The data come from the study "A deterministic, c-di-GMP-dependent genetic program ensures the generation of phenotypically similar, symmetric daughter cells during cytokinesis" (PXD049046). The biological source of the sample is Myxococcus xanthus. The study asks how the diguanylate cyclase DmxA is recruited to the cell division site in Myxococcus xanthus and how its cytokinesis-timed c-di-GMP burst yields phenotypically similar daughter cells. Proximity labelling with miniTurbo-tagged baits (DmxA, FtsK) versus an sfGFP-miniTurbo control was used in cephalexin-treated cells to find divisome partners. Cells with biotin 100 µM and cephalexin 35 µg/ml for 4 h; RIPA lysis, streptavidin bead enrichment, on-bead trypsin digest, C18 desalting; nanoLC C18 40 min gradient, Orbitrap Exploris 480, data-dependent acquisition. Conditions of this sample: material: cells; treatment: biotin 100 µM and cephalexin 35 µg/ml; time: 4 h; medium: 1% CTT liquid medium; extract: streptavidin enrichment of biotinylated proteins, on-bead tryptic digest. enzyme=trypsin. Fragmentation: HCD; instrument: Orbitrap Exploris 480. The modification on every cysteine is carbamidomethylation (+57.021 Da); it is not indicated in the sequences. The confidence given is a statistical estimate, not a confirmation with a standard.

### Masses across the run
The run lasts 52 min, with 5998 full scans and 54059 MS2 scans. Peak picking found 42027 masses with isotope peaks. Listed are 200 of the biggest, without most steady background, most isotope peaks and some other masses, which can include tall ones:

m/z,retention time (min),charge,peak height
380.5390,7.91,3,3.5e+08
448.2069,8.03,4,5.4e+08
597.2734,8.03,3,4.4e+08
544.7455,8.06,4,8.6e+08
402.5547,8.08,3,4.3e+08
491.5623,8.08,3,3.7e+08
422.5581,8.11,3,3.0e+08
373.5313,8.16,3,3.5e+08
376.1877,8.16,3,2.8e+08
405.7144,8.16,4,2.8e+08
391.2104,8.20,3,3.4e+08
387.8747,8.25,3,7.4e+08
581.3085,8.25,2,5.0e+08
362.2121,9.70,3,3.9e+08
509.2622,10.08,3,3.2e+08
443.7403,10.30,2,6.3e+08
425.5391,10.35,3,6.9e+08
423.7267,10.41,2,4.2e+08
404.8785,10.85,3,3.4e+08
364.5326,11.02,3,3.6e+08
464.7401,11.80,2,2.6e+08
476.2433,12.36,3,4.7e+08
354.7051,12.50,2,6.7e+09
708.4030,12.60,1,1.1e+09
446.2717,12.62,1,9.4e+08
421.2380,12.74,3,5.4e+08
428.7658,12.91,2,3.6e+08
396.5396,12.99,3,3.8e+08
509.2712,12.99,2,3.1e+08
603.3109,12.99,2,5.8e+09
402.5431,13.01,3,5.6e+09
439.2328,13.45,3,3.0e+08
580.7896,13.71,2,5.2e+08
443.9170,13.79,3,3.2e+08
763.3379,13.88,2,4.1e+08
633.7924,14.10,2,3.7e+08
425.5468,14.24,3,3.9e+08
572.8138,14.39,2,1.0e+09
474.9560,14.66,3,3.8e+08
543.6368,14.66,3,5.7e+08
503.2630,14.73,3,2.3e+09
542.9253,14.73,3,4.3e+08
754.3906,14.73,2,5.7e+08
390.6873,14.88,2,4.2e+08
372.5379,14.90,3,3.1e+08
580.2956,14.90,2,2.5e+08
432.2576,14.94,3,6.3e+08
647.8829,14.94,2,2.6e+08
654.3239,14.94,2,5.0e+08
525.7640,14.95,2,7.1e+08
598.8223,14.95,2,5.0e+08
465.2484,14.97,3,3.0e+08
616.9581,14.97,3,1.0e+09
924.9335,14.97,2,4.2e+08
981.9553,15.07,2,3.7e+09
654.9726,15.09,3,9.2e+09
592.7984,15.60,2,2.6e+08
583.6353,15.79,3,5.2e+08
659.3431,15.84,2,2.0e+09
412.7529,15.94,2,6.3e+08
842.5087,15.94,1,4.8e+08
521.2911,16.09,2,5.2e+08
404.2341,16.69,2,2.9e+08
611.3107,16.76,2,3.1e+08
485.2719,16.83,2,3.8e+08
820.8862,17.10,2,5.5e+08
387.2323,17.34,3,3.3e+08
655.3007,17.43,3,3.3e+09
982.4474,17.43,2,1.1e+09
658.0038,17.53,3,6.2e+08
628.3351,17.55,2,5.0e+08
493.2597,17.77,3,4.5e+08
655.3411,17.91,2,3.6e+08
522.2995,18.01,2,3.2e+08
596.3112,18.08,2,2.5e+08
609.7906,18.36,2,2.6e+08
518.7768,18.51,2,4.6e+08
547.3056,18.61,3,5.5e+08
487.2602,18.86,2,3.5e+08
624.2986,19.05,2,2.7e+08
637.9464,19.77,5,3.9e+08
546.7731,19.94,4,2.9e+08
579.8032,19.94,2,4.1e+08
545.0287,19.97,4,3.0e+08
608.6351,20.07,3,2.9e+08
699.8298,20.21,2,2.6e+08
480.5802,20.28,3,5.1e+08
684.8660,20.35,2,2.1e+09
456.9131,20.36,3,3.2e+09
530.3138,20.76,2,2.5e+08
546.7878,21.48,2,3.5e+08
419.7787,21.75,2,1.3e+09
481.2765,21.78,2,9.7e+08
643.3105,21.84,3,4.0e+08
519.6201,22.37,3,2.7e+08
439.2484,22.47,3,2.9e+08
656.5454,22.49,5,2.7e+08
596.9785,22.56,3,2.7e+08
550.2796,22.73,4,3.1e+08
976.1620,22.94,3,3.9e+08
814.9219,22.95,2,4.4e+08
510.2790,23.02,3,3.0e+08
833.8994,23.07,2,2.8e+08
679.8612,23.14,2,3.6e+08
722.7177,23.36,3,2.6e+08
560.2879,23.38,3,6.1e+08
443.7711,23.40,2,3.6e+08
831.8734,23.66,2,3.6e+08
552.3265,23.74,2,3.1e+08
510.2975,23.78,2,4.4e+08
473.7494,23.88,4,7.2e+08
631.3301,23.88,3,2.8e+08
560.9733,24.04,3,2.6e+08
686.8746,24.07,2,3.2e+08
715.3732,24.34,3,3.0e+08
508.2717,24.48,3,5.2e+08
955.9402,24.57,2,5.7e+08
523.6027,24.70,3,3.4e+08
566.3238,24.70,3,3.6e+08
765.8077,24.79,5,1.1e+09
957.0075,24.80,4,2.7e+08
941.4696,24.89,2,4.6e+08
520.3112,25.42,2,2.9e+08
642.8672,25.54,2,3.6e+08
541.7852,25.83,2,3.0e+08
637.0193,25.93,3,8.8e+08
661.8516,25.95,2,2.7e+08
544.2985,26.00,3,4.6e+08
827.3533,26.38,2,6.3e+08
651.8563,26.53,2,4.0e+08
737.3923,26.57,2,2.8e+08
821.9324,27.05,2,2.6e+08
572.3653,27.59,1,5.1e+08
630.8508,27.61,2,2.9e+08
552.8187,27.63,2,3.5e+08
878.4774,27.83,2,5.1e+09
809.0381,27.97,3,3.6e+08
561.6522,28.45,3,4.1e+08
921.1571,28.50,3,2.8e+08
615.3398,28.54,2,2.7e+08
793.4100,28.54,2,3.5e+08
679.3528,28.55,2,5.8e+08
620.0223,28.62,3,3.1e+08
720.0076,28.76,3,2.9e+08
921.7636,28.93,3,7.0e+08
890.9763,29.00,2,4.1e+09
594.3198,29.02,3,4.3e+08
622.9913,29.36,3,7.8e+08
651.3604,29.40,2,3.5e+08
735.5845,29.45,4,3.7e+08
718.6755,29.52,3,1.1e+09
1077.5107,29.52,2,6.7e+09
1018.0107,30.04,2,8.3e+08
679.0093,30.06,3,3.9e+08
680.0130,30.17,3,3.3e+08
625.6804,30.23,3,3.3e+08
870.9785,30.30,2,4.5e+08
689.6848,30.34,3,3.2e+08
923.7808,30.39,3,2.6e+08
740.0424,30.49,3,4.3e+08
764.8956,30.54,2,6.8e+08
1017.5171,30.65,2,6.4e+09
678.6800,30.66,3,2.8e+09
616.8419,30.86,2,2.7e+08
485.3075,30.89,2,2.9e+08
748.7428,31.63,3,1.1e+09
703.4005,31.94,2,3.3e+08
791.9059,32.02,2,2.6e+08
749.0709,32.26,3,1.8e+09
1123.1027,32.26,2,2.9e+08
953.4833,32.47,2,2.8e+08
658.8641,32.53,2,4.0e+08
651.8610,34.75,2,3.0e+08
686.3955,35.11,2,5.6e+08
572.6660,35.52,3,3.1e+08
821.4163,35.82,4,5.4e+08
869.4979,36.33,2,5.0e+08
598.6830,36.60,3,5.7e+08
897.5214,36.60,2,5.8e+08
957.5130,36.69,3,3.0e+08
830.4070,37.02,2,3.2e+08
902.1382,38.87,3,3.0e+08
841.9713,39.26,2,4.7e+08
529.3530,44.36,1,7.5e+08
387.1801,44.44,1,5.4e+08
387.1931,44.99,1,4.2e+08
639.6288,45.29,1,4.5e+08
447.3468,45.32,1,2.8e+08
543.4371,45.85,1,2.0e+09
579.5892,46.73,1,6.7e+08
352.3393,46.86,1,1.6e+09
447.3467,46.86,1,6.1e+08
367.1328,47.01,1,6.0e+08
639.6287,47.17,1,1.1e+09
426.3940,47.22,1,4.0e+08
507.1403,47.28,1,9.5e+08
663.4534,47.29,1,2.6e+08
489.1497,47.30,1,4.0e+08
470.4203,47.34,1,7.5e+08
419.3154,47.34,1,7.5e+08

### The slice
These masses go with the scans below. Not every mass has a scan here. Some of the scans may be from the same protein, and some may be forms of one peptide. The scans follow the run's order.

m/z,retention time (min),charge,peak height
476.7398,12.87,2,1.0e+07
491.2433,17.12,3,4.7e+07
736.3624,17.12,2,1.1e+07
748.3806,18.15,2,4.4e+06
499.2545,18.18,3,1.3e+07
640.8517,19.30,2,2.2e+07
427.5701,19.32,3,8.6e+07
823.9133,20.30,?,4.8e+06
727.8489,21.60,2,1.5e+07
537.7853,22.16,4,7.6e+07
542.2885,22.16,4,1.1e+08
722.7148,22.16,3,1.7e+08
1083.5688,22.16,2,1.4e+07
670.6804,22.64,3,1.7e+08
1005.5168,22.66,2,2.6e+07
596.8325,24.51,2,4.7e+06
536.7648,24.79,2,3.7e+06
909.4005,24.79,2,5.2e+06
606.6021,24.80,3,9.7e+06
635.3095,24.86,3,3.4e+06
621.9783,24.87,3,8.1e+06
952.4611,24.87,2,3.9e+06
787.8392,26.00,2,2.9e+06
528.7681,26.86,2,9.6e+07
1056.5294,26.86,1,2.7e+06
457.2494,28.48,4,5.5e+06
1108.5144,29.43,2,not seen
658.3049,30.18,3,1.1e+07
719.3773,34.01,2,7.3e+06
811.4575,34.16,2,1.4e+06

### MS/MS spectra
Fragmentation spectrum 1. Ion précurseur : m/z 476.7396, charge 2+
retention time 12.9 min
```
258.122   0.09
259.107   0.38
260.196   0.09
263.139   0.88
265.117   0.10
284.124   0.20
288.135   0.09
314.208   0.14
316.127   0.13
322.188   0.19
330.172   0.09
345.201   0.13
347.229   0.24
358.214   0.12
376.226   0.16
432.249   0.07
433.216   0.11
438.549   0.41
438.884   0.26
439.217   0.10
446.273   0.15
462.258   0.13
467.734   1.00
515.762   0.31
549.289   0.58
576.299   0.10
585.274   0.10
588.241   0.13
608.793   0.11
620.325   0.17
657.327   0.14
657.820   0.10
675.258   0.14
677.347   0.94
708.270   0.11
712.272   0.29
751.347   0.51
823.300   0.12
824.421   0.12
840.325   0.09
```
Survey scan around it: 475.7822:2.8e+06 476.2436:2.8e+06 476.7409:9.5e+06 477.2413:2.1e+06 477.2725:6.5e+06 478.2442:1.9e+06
Fragment ions: 260.196 = y2; 347.229 = y3; 462.258 = y4; 549.289 = y5; 620.325 = y6; 677.347 = y7; 824.421 = y8; 330.172 = y7-H2O++; 258.122 = b2-H2O; 259.107 = b2-NH3; 316.127 = b3-NH3; 588.241 = b6-H2O; 467.734 = precursor-H2O++
Best match: QFGASDSLK - secure

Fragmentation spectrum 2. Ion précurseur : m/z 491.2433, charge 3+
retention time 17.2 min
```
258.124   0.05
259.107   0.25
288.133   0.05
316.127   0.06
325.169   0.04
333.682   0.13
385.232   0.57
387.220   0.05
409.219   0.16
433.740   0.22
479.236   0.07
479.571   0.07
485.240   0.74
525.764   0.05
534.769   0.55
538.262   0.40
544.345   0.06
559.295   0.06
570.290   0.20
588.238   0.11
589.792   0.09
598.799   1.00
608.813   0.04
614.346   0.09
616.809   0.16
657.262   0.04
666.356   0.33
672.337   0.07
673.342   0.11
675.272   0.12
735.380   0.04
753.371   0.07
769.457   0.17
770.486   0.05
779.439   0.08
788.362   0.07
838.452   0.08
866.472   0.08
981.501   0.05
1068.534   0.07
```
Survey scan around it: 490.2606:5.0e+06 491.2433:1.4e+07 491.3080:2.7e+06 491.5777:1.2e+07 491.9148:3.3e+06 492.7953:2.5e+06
Compared with scan 1, the neutral mass is about 519.24 Da heavier. Shifted by that mass: that scan's y2 to 779.439 (y6 here), y3 to 866.472 (y7 here), y4 to 981.501 (y8 here), y5 to 1068.534 (y9 here).
Fragment ions: 409.219 = y3; 538.262 = y4; 666.356 = y5; 333.682 = y5++; 779.439 = y6; 866.472 = y7; 433.740 = y7++; 981.501 = y8; 1068.534 = y9; 534.769 = y9++; 570.290 = y10++; 598.799 = y11++; 672.337 = y12++; 325.169 = y5-NH3++; 525.764 = y9-H2O++; 589.792 = y11-H2O++; 258.124 = b2-H2O; 259.107 = b2-NH3; 316.127 = b3-NH3; 588.238 = b6-H2O; 675.272 = b7-H2O; 788.362 = b8-H2O; 485.240 = precursor-H2O+++
Best match: QFGASDSLKEYAR - secure

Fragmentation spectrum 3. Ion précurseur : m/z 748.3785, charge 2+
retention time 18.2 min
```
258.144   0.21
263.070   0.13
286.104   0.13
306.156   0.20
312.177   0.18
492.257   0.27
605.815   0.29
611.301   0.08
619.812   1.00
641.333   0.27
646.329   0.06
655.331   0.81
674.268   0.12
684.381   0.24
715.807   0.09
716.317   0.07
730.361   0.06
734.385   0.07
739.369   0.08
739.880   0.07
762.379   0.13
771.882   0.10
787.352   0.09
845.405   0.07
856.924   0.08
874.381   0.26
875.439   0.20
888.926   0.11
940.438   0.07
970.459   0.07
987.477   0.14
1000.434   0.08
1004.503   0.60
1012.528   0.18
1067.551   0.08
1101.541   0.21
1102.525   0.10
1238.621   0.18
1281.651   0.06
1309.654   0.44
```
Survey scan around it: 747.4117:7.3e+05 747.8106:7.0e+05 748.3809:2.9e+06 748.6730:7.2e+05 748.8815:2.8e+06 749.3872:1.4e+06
Fragment ions: 258.144 = y3; 492.257 = y5; 734.385 = y7; 1067.551 = y10; 762.379 = b7; 1004.503 = b9; 1238.621 = b11; 619.812 = b11++; 1309.654 = b12; 655.331 = b12++; 987.477 = b9-NH3; 611.301 = b11-NH3++; 646.329 = b12-H2O++; 1281.651 = a12; 739.369 = precursor-H2O++; 306.156 = internal-PHA
Best match: KDGQYGLIEPHAPA - probable

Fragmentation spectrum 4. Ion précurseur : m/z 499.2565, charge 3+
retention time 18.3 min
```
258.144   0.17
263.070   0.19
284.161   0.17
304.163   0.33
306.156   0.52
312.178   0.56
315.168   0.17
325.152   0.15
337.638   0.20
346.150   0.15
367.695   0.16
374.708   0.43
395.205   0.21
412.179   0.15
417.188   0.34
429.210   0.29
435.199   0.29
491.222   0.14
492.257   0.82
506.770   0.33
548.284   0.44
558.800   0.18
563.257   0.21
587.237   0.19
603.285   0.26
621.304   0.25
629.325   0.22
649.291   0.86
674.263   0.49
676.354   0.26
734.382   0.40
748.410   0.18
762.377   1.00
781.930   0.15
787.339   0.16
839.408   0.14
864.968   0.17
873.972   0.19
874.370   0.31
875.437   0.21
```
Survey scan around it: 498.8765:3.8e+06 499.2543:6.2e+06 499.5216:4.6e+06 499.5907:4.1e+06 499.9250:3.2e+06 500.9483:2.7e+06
The same neutral mass as scan 3, at another charge and at about the same time. Recurring here: that scan's b7, y3, y5 and y7.
Fragment ions: 258.144 = y3; 395.205 = y4; 492.257 = y5; 621.304 = y6; 734.382 = y7; 367.695 = y7++; 429.210 = b4; 649.291 = b6; 325.152 = b6++; 762.377 = b7; 603.285 = y6-H2O; 412.179 = b4-NH3; 306.156 = internal-PHA; 435.199 = internal-EPHA
Best match: KDGQYGLIEPHAPA - secure

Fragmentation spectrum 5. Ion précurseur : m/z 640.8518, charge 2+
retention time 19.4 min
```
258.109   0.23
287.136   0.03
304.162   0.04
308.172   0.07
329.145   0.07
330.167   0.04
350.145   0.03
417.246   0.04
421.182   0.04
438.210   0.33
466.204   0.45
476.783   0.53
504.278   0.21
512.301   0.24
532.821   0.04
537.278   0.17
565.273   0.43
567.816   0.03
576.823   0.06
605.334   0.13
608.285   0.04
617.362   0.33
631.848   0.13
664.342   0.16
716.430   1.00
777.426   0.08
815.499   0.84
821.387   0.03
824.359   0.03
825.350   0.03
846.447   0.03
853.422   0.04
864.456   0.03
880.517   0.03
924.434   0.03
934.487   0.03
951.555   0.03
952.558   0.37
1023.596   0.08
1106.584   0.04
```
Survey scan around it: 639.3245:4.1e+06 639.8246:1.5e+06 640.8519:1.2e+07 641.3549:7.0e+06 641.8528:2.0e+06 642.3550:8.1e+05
Fragment ions: 304.162 = y2; 417.246 = y3; 504.278 = y4; 617.362 = y5; 716.430 = y6; 815.499 = y7; 952.558 = y8; 476.783 = y8++; 1023.596 = y9; 512.301 = y9++; 576.823 = y10++; 605.334 = y11++; 258.109 = b3; 329.145 = b4; 466.204 = b5; 565.273 = b6; 664.342 = b7; 777.426 = b8; 864.456 = b9; 1106.584 = b11; 287.136 = y2-NH3; 567.816 = y10-H2O++; 846.447 = b9-H2O; 438.210 = a5; 537.278 = a6; 631.848 = precursor-H2O++; 308.172 = internal-AHV; 330.167 = internal-SLE
Best match: AGEAHVVLSLER - secure

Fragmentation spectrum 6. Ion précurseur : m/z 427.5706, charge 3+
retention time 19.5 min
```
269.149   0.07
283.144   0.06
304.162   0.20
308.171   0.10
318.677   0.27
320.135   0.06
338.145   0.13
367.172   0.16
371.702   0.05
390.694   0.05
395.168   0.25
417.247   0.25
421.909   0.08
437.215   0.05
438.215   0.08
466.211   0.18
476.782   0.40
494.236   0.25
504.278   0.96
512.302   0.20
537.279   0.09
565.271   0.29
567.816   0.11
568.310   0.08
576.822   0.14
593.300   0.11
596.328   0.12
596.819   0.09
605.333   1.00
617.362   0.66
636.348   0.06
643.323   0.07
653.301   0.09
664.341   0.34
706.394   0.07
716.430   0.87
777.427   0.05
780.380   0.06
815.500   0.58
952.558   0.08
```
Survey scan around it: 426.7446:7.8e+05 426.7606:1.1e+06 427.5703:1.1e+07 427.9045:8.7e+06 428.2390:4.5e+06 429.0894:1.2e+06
Same neutral mass as scan 5, at another charge and at about the same time. Recurring here: scan 5's y5, y6, y7, y8, y8++, y9++, y10++ and y11++.
Fragment ions: 304.162 = y2; 417.247 = y3; 504.278 = y4; 617.362 = y5; 716.430 = y6; 815.500 = y7; 952.558 = y8; 476.782 = y8++; 512.302 = y9++; 576.822 = y10++; 605.333 = y11++; 565.271 = b6; 283.144 = b6++; 664.341 = b7; 777.427 = b8; 567.816 = y10-H2O++; 568.310 = y10-NH3++; 596.328 = y11-H2O++; 596.819 = y11-NH3++; 537.279 = a6; 636.348 = a7; 308.171 = internal-AHV; 320.135 = internal-EAH-H2O; 338.145 = internal-EAH; 395.168 = internal-GEAH; 437.215 = internal-EAHV
Best match: AGEAHVVLSLER - secure

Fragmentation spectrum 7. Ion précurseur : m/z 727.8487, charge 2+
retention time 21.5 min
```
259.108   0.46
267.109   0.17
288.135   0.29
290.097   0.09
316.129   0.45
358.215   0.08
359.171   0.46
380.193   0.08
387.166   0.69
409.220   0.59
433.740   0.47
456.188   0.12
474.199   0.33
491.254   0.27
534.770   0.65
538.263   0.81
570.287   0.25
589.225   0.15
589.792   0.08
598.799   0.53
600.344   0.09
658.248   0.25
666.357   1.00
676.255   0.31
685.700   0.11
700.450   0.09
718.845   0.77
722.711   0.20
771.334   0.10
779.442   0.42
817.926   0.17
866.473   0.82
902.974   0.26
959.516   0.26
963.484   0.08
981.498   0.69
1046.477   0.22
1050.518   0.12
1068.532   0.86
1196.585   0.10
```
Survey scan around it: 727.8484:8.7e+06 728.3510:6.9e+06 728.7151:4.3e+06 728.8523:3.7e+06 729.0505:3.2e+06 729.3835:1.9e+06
Relative to scan 2, the neutral mass is about 17.03 Da lighter. The peaks in common include scan 2's y6, y7, y7++, y8, y9, y9++, y10++ and y11++.
Fragment ions: 409.220 = y3; 538.263 = y4; 666.357 = y5; 779.442 = y6; 866.473 = y7; 433.740 = y7++; 981.498 = y8; 491.254 = y8++; 1068.532 = y9; 534.770 = y9++; 570.287 = y10++; 1196.585 = y11; 598.799 = y11++; 259.108 = b2; 316.129 = b3; 387.166 = b4; 474.199 = b5; 589.225 = b6; 676.255 = b7; 1046.477 = b10; 963.484 = y8-H2O; 1050.518 = y9-H2O; 589.792 = y11-H2O++; 456.188 = b5-H2O; 658.248 = b7-H2O; 771.334 = b8-H2O; 288.135 = a3; 359.171 = a4; 718.845 = precursor-H2O++; 290.097 = internal-SDS
Best match: (pyro)-QFGASDSLKEYAR - secure

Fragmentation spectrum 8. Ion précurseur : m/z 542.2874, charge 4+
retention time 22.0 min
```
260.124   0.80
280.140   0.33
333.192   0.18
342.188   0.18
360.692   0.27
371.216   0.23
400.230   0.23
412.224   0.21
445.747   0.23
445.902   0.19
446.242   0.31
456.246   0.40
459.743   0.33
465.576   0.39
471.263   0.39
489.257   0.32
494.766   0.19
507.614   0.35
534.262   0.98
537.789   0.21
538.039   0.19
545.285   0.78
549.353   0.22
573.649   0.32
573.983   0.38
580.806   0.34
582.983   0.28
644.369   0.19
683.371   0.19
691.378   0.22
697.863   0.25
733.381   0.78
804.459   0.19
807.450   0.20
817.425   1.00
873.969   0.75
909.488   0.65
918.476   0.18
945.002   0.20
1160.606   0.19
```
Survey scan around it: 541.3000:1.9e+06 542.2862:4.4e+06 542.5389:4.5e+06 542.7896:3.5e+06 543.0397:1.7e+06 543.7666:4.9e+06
Fragment ions: 909.488 = y10; 400.230 = b3; 918.476 = b8; 459.743 = b8++; 1160.606 = b10; 580.806 = b10++; 697.863 = b12++; 465.576 = b12+++; 733.381 = b13++; 489.257 = b13+++; 817.425 = b15++; 545.285 = b15+++; 873.969 = b16++; 582.983 = b16+++; 945.002 = b18++; 260.124 = y3-H2O; 683.371 = y8-H2O; 446.242 = y10-H2O++; 494.766 = y11-H2O++; 537.789 = precursor-H2O++++; 538.039 = precursor-H2O++++ 13C
Best match: RKDGQYGLIEPHAPAIAATGT - probable

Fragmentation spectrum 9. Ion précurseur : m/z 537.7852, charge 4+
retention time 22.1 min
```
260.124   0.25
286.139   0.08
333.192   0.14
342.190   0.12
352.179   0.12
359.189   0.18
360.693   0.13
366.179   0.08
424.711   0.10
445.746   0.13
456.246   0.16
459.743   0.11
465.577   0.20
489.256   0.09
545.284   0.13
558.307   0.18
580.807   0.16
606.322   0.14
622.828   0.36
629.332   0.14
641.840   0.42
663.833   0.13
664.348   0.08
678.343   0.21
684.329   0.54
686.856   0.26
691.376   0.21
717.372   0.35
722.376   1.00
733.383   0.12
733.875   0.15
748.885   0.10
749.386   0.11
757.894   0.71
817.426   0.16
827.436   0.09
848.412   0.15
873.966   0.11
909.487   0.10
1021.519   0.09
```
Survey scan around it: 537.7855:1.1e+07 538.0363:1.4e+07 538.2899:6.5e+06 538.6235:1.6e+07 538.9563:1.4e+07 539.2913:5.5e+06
Fragment ions: 260.124 = y3; 459.743 = b8++; 580.807 = b10++; 629.332 = b11++; 465.577 = b12+++; 733.383 = b13++; 489.256 = b13+++; 817.426 = b15++; 545.284 = b15+++; 873.966 = b16++; 909.487 = b17++; 366.179 = b6-NH3++
Best match: RKDGQYGLIEPHAPAIAAT(-h2o)GT - outside chance; or RKDGQYGLIEPHAPAIAATGT(-h2o) - outside chance
The peaks do not settle the modification site.

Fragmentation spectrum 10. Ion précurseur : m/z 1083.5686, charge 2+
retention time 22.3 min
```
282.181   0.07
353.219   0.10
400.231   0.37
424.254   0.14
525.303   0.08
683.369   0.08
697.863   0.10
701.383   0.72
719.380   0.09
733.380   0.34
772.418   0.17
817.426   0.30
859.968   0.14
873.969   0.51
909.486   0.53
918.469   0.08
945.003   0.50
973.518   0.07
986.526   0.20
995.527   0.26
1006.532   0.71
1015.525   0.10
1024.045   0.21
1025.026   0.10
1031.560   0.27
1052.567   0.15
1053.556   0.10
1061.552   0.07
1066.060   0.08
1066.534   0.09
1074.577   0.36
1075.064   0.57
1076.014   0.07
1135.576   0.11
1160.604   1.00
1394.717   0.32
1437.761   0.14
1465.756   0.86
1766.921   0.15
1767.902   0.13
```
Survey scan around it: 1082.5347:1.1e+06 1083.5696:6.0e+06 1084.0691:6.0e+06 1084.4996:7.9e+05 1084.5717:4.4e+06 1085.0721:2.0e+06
Same neutral mass as scan 8, at another charge and at about the same time. The peaks in common include scan 8's b3, b10, b12++, b13++, b15++, b16++, b18++ and y10.
Fragment ions: 701.383 = y8; 772.418 = y9; 909.486 = y10; 1006.532 = y11; 1135.576 = y12; 1766.921 = y18; 400.231 = b3; 1031.560 = b9; 1160.604 = b10; 1394.717 = b12; 697.863 = b12++; 1465.756 = b13; 733.380 = b13++; 817.426 = b15++; 873.969 = b16++; 945.003 = b18++; 995.527 = b19++; 1024.045 = b20++; 683.369 = y8-H2O; 986.526 = b19-H2O++; 1015.525 = b20-NH3++; 1437.761 = a13; 1075.064 = precursor-NH3++; 282.181 = internal-PAI; 353.219 = internal-APAI; 424.254 = internal-PAIAA; 525.303 = internal-PAIAAT
Best match: RKDGQYGLIEPHAPAIAATGT - secure

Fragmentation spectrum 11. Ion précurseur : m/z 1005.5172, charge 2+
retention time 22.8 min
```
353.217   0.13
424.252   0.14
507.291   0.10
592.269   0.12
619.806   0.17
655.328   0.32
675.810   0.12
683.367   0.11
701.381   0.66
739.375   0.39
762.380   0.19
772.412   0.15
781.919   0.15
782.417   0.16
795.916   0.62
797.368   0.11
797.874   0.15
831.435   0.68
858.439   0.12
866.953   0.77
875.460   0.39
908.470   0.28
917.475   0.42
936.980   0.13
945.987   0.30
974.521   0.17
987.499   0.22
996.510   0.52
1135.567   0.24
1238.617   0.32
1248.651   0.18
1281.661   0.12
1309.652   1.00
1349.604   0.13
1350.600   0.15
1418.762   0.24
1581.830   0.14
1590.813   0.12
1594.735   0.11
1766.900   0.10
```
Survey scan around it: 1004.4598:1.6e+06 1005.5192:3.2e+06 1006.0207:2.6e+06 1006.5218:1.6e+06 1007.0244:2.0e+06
Relative to scan 8, the neutral mass is about 156.10 Da lighter. Moved by the same mass, divided by the ion's charge: that scan's b8 to 762.380 (b7 here), b12++ to 619.806 (b11++ here), b13++ to 655.328 (b12++ here), b15++ to 739.375 (b14++ here), b16++ to 795.916 (b15++ here).
Fragment ions: 701.381 = y8; 772.412 = y9; 1135.567 = y12; 1248.651 = y13; 1418.762 = y15; 1581.830 = y16; 1766.900 = y18; 592.269 = b5; 762.380 = b7; 875.460 = b8; 1238.617 = b11; 619.806 = b11++; 1309.652 = b12; 655.328 = b12++; 739.375 = b14++; 1590.813 = b15; 795.916 = b15++; 831.435 = b16++; 866.953 = b17++; 917.475 = b18++; 945.987 = b19++; 683.367 = y8-H2O; 782.417 = y16-H2O++; 858.439 = b8-NH3; 908.470 = b18-H2O++; 936.980 = b19-H2O++; 1281.661 = a12; 996.510 = precursor-H2O++; 353.217 = internal-APAI; 424.252 = internal-PAIAA
Best match: KDGQYGLIEPHAPAIAATGT - secure

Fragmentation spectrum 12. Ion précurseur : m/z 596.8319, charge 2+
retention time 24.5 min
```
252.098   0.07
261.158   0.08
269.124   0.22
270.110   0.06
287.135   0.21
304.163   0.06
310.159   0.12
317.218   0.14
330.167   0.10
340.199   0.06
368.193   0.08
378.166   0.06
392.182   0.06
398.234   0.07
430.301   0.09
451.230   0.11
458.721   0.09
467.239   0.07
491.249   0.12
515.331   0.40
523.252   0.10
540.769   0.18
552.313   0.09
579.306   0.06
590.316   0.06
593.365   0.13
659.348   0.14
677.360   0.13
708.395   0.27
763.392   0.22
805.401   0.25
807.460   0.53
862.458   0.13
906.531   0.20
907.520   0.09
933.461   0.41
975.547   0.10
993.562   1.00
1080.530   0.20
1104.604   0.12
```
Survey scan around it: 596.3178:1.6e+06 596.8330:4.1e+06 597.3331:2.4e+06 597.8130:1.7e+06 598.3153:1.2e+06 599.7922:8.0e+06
Fragment ions: -
Best match: unidentified

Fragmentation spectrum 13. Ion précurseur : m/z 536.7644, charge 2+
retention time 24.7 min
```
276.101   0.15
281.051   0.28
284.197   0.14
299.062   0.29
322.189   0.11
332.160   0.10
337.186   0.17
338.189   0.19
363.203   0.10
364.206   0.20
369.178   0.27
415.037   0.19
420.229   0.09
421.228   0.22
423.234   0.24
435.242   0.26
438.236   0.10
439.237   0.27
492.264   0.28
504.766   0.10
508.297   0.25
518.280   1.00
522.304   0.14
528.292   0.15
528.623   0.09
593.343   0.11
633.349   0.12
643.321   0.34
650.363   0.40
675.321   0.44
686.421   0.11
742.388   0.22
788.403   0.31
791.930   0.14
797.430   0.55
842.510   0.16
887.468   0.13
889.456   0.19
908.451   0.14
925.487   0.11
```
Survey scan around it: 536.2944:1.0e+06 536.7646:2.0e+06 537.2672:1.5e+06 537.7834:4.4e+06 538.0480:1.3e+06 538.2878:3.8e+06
Fragment ions: 322.189 = y2; 423.234 = y3; 650.363 = y5; 797.430 = y6; 925.487 = y7; 276.101 = b2; 908.451 = y7-NH3; 504.766 = precursor-CH4SO++
Best match: M(ox)QFNITFR - secure
Likely interfering peptide: LAVLGGAWER, charge 2, m/z 536.30; its peaks: 284.197 = b3; 675.321 = y6; 788.403 = y7; 887.468 = y8

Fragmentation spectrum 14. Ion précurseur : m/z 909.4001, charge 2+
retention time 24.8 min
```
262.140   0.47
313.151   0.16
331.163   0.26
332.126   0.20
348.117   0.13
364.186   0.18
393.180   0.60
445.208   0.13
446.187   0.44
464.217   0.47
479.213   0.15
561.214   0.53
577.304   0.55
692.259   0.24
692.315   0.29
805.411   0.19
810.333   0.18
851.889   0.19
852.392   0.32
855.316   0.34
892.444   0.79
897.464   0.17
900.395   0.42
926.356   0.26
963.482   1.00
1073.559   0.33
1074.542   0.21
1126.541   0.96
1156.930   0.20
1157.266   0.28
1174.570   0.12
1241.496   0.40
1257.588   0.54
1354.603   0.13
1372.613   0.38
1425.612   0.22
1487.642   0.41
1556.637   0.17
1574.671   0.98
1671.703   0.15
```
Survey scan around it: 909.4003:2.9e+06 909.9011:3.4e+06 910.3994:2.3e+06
Fragment ions: 262.140 = y2; 393.180 = y3; 464.217 = y4; 577.304 = y5; 805.411 = y7; 892.444 = y8; 963.482 = y9; 1126.541 = y10; 1257.588 = y11; 1372.613 = y12; 1487.642 = y13; 1574.671 = y14; 851.889 = y15++; 331.163 = b3; 446.187 = b4; 561.214 = b5; 692.259 = b6; 855.316 = b7; 926.356 = b8; 1241.496 = b11; 1354.603 = b12; 1425.612 = b13; 1671.703 = b15; 313.151 = b3-H2O; 900.395 = precursor-H2O++; 852.392 = y15++ 13C
Best match: DKSDDMYASIDLAMDK - secure

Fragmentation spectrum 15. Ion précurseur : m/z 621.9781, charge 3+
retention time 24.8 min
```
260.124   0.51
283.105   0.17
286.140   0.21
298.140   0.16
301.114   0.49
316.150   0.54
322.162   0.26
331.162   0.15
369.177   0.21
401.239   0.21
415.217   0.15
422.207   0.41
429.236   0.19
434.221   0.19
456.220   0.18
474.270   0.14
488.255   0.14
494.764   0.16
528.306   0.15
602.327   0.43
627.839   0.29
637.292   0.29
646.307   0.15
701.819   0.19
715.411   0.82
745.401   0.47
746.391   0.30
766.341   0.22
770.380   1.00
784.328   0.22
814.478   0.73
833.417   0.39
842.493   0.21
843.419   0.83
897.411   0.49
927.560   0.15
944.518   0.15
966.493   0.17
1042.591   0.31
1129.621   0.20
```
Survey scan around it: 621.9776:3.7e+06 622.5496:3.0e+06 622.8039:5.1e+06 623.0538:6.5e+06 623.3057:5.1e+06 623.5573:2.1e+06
Fragment ions: 637.292 = y5; 784.328 = y6; 897.411 = y7; 770.380 = b7; 434.221 = b8++; 966.493 = b9; 833.417 = y7-CH4SO
Best match: AAIRDENPVLM(ox)FEGER with an M+1 precursor - outside chance; or DGQYGLIEPHAPAIAAT(-h2o)GT - outside chance; or DGQYGLIEPHAPAIAATGT(-h2o) - outside chance

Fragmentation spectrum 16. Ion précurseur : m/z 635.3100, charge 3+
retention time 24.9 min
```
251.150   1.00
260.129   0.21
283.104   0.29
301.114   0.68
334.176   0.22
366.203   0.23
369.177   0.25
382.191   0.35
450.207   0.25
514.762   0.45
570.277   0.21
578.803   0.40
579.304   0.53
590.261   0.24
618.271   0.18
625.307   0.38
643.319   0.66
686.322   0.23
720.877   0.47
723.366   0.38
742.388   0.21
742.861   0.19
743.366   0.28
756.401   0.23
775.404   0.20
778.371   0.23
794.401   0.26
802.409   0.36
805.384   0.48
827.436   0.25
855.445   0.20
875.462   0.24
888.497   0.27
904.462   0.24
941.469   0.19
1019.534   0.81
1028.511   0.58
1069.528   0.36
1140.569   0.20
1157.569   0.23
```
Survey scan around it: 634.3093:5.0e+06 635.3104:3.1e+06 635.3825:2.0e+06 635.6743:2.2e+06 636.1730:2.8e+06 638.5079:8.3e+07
Fragment ions: -
Best match: no confident match

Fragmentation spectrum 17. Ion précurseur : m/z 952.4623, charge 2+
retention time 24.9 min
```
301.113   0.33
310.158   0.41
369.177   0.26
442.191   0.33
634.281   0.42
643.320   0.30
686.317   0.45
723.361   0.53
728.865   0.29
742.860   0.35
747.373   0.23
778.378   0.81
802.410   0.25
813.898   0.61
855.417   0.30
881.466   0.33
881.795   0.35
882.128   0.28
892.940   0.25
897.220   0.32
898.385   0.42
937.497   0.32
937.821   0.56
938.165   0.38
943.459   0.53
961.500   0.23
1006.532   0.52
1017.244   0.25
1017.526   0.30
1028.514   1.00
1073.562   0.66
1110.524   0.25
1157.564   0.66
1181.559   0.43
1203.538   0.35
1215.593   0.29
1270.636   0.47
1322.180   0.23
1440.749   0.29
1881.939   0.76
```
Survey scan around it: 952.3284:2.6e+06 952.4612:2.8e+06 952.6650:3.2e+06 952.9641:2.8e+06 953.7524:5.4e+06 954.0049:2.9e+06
Compared with scan 11, this peptide measures about 106.11 Da lighter. Shifted by that mass, divided by the ion's charge: that scan's b12 to 1203.538 (b11 here), b14++ to 686.317 (b13++ here), b15++ to 742.860 (b14++ here), b16++ to 778.378 (b15++ here), b17++ to 813.898 (b16++ here).
Fragment ions: 1006.532 = y11; 1157.564 = y12; 1270.636 = y13; 1440.749 = y15; 802.410 = y16++; 301.113 = b3; 634.281 = b6; 747.373 = b7; 898.385 = b8; 1203.538 = b11; 686.317 = b13++; 742.860 = b14++; 778.378 = b15++; 813.898 = b16++; 892.940 = b18++; 855.417 = b17-H2O++; 943.459 = precursor-H2O++
Best match: DGQYGLIEPHAPAIAATGT with a sodium ion in place of a proton (+21.982 Da); the site is not settled - probable

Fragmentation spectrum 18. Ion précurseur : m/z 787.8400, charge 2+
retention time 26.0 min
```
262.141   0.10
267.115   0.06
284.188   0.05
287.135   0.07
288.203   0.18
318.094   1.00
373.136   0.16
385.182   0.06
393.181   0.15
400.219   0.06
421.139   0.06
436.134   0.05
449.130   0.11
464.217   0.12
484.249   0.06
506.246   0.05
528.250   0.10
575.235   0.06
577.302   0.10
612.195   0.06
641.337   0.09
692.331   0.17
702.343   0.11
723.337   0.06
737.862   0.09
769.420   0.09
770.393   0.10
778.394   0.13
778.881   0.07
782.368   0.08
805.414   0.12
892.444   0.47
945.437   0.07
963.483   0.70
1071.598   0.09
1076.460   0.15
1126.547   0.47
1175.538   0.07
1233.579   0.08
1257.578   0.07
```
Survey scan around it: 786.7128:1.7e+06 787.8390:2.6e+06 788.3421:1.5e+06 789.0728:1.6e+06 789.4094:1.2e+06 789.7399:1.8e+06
Relative to scan 14, this peptide measures about 243.12 Da lighter. The peaks in common include that scan's y3, y4, y5, y7, y8, y9, y10 and y11. Moved by the same mass: that scan's b5 to 318.094 (b3 here), b6 to 449.130 (b4 here), b7 to 612.195 (b5 here).
Fragment ions: 262.141 = y2; 393.181 = y3; 464.217 = y4; 577.302 = y5; 692.331 = y6; 805.414 = y7; 892.444 = y8; 963.483 = y9; 1126.547 = y10; 1257.578 = y11; 318.094 = b3; 449.130 = b4; 612.195 = b5; 421.139 = a4
Best match: SDDMYASIDLAMDK - secure

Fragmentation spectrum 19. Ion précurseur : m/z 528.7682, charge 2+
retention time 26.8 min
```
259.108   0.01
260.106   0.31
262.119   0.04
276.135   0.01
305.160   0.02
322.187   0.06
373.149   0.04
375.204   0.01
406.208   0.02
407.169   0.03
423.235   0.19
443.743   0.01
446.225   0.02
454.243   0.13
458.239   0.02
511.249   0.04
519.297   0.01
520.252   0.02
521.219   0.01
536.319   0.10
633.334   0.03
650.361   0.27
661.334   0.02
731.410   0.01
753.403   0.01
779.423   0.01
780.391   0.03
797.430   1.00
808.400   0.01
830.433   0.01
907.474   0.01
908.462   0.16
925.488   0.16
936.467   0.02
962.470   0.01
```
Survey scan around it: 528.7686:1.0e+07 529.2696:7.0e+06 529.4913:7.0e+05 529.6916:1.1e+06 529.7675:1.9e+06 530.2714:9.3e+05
Relative to scan 13, this peptide measures about 15.99 Da lighter. Recurring here: that scan's y2, y3, y5, y6 and y7. Shifted by that mass: scan 13's b2 to 260.106.
Fragment ions: 322.187 = y2; 423.235 = y3; 536.319 = y4; 650.361 = y5; 797.430 = y6; 925.488 = y7; 260.106 = b2; 521.219 = b4; 305.160 = y2-NH3; 406.208 = y3-NH3; 519.297 = y4-NH3; 633.334 = y5-NH3; 779.423 = y6-H2O; 907.474 = y7-H2O; 908.462 = y7-NH3; 454.243 = y7-H2O++; 520.252 = precursor-NH3++; 262.119 = internal-FN; 276.135 = internal-QF; 375.204 = internal-FNI
Best match: MQFNITFR - secure

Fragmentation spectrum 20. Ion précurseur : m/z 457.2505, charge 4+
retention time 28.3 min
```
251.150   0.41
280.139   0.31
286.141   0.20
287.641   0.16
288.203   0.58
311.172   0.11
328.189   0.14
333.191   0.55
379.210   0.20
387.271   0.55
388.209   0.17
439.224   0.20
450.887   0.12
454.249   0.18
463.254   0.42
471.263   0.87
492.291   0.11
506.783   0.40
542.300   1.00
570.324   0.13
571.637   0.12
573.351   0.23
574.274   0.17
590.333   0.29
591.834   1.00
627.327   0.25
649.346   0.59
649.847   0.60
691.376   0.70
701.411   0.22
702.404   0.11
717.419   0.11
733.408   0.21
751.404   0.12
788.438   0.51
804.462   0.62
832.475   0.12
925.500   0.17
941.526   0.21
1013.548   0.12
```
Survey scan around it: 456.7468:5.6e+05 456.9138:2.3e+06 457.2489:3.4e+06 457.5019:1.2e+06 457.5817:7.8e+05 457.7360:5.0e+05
Fragment ions: 288.203 = y2; 387.271 = y3; 573.351 = y4; 701.411 = y6; 788.438 = y7; 925.500 = y8; 463.254 = y8++; 570.324 = y10++; 571.637 = y15+++; 251.150 = b2; 388.209 = b3; 574.274 = b5; 287.641 = b5++; 627.327 = b12++; 454.249 = y8-H2O++
Best match: LHHADITIHSGAWVLR - secure

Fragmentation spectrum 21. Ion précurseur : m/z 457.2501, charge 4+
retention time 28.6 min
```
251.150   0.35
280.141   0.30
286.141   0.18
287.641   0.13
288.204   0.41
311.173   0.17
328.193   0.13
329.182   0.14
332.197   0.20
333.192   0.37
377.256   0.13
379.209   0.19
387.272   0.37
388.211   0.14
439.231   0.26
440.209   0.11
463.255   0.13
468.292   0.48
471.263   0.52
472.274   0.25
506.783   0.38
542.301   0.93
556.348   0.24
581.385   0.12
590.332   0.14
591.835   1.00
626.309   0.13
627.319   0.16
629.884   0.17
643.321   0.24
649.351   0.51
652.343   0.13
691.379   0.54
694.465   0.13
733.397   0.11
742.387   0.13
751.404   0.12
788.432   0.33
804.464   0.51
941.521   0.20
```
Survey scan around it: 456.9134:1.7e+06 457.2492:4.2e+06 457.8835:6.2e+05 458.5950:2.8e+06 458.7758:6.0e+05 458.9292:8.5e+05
Same precursor as scan 20 and at about the same time. Shared peaks include scan 20's b2, b3, b5++, b12++, y2, y3 and y8++.
Fragment ions: 288.204 = y2; 387.272 = y3; 463.255 = y8++; 251.150 = b2; 388.211 = b3; 287.641 = b5++; 627.319 = b12++
Best match: LHHADITIHSGAWVLR - secure

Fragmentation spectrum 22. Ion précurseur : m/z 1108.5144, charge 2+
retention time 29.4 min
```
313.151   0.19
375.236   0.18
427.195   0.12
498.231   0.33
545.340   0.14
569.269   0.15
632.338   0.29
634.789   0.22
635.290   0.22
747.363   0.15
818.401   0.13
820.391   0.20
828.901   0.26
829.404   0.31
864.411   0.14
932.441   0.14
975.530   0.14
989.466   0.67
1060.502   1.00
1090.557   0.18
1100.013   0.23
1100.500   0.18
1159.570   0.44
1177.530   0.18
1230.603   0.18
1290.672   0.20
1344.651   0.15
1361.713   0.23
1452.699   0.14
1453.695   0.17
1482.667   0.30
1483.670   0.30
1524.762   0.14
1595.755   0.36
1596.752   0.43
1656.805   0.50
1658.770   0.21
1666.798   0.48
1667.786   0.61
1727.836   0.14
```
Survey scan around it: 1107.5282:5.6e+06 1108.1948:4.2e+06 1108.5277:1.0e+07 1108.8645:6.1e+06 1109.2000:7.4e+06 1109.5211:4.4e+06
Against scan 14, the neutral mass is about 398.23 Da heavier. Moved by the same mass: that scan's y5 to 975.530 (y8 here), y8 to 1290.672 (y11 here), y9 to 1361.713 (y12 here), y10 to 1524.762 (y13 here).
Fragment ions: 545.340 = y4; 975.530 = y8; 1090.557 = y9; 1290.672 = y11; 1361.713 = y12; 1524.762 = y13; 313.151 = b3-H2O
Best match: DKSDDMYASIDLAMDKIER - probable

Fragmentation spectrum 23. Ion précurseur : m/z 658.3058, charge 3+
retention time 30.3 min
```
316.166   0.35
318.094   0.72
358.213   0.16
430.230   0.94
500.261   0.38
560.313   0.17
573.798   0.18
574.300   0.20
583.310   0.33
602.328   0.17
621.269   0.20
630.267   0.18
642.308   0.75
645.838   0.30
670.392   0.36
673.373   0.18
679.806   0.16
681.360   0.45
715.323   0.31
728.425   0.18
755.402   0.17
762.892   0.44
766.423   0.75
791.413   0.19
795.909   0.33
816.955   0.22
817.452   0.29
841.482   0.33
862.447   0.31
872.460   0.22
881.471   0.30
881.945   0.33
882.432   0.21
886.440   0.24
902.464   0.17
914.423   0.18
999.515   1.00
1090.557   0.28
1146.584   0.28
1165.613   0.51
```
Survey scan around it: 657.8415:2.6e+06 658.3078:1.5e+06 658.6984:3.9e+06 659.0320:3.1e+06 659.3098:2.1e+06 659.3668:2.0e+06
Against scan 18, the neutral mass is about 398.23 Da heavier. Recurring here: scan 18's b3. Shifted by that mass: that scan's y3 to 791.413 (y6 here), y4 to 862.447 (y7 here), y6 to 1090.557 (y9 here).
Fragment ions: 791.413 = y6; 862.447 = y7; 1090.557 = y9; 602.328 = y10++; 645.838 = y11++; 681.360 = y12++; 762.892 = y13++; 318.094 = b3
Best match: SDDMYASIDLAMDKIER - secure
Likely interfering peptide: APFPFIPDPEGK, charge 2, m/z 657.84; its peaks: 316.166 = b3; 430.230 = y4; 642.308 = y6; 673.373 = b6; 902.464 = y8; 999.515 = y9; 1146.584 = y10

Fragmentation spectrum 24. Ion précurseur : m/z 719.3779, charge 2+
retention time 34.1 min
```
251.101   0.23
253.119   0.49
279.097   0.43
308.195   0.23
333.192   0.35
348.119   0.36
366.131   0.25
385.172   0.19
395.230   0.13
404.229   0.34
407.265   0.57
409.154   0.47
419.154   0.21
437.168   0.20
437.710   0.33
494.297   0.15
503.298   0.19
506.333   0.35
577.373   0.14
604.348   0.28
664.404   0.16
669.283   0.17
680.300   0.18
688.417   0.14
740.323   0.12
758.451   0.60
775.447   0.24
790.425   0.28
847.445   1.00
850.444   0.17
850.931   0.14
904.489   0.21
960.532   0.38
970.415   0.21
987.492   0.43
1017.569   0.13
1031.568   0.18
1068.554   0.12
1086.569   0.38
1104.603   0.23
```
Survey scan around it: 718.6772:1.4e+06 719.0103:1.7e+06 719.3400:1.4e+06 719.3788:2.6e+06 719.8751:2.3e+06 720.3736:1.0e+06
Fragment ions: -
Best match: no reliable match
Seems to contain ions of: YDSAPATDGSGTALGWTVAWK, charge 3, m/z 718.68; its peaks: 279.097 = b2; 333.192 = y2; 366.131 = b3; 404.229 = y3; 437.168 = b4; 503.298 = y4; 604.348 = y5; 790.425 = y6; 847.445 = y7; 960.532 = y8; 1031.568 = y9

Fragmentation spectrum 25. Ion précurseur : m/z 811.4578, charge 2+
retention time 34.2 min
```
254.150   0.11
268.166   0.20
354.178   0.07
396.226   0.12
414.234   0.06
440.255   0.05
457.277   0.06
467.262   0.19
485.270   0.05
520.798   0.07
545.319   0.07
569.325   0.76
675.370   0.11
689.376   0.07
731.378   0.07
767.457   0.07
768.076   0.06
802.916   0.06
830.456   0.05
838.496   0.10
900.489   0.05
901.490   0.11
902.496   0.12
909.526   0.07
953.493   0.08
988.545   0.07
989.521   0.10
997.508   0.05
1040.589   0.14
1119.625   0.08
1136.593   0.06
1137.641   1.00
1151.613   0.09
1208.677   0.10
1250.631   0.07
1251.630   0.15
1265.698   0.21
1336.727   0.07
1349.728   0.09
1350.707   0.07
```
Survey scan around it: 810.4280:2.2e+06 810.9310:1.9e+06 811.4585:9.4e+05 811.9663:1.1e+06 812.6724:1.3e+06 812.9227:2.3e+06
Fragment ions: 545.319 = y4; 731.378 = y6; 830.456 = y7; 1040.589 = y9; 520.798 = y9++; 1137.641 = y10; 569.325 = y10++; 1208.677 = y11; 1265.698 = y12; 1336.727 = y13; 414.234 = b5; 485.270 = b6; 1119.625 = y10-H2O; 268.166 = b3-H2O; 396.226 = b5-H2O; 467.262 = b6-H2O; 457.277 = a6
Best match: ATLAGAPPLVADAIWR - secure

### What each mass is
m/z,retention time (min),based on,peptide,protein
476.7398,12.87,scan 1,QFGASDSLK,raiA
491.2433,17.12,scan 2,QFGASDSLKEYAR,raiA
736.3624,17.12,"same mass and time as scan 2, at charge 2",QFGASDSLKEYAR,raiA
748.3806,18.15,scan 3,KDGQYGLIEPHAPA,raiA
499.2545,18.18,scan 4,KDGQYGLIEPHAPA,raiA
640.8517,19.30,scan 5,AGEAHVVLSLER,raiA
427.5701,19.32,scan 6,AGEAHVVLSLER,raiA
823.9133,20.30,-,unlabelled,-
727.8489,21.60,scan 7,(pyro)-QFGASDSLKEYAR,raiA
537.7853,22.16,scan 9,RKDGQYGLIEPHAPAIAAT(-h2o)GT (only a guess),"raiA, if the peptide is right"
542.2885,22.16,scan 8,RKDGQYGLIEPHAPAIAATGT,raiA
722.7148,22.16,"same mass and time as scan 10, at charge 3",RKDGQYGLIEPHAPAIAATGT,raiA
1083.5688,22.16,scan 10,RKDGQYGLIEPHAPAIAATGT,raiA
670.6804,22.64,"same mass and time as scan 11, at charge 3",KDGQYGLIEPHAPAIAATGT,raiA
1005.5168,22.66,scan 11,KDGQYGLIEPHAPAIAATGT,raiA
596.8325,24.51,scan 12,unlabelled,-
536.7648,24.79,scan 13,M(ox)QFNITFR,raiA
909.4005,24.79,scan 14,DKSDDMYASIDLAMDK,raiA
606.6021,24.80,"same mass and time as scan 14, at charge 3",DKSDDMYASIDLAMDK,raiA
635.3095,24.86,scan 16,unlabelled,-
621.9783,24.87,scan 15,AAIRDENPVLM(ox)FEGER with an M+1 precursor (only a guess),"pdhB, if the peptide is right"
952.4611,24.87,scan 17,"DGQYGLIEPHAPAIAATGT and a sodium ion in place of a proton (+21.982 Da), position not fixed by the fragments",raiA
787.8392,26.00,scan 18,SDDMYASIDLAMDK,raiA
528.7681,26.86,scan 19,MQFNITFR,raiA
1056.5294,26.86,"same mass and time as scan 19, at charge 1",MQFNITFR,raiA
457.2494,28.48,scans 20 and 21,LHHADITIHSGAWVLR,raiA
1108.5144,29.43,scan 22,DKSDDMYASIDLAMDKIER,raiA
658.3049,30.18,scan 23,SDDMYASIDLAMDKIER,raiA
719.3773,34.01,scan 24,unlabelled,-
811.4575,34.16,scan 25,ATLAGAPPLVADAIWR,non-specific serine/threonine protein kinase (Q1DAC3)

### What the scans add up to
- Scans 1, 2, 3, 4, 5, 6, 7, 8, 10, 11, 13, 14, 17, 18, 19, 20, 21, 22 and 23: 13 peptides of Ribosome hibernation promoting factor (raiA, A0A7Y4MNJ1). These scans cover residues 1-21, 34-45, 47-62, 65-83 and 202-222 of its 222 residues. Scan 9 may belong here too.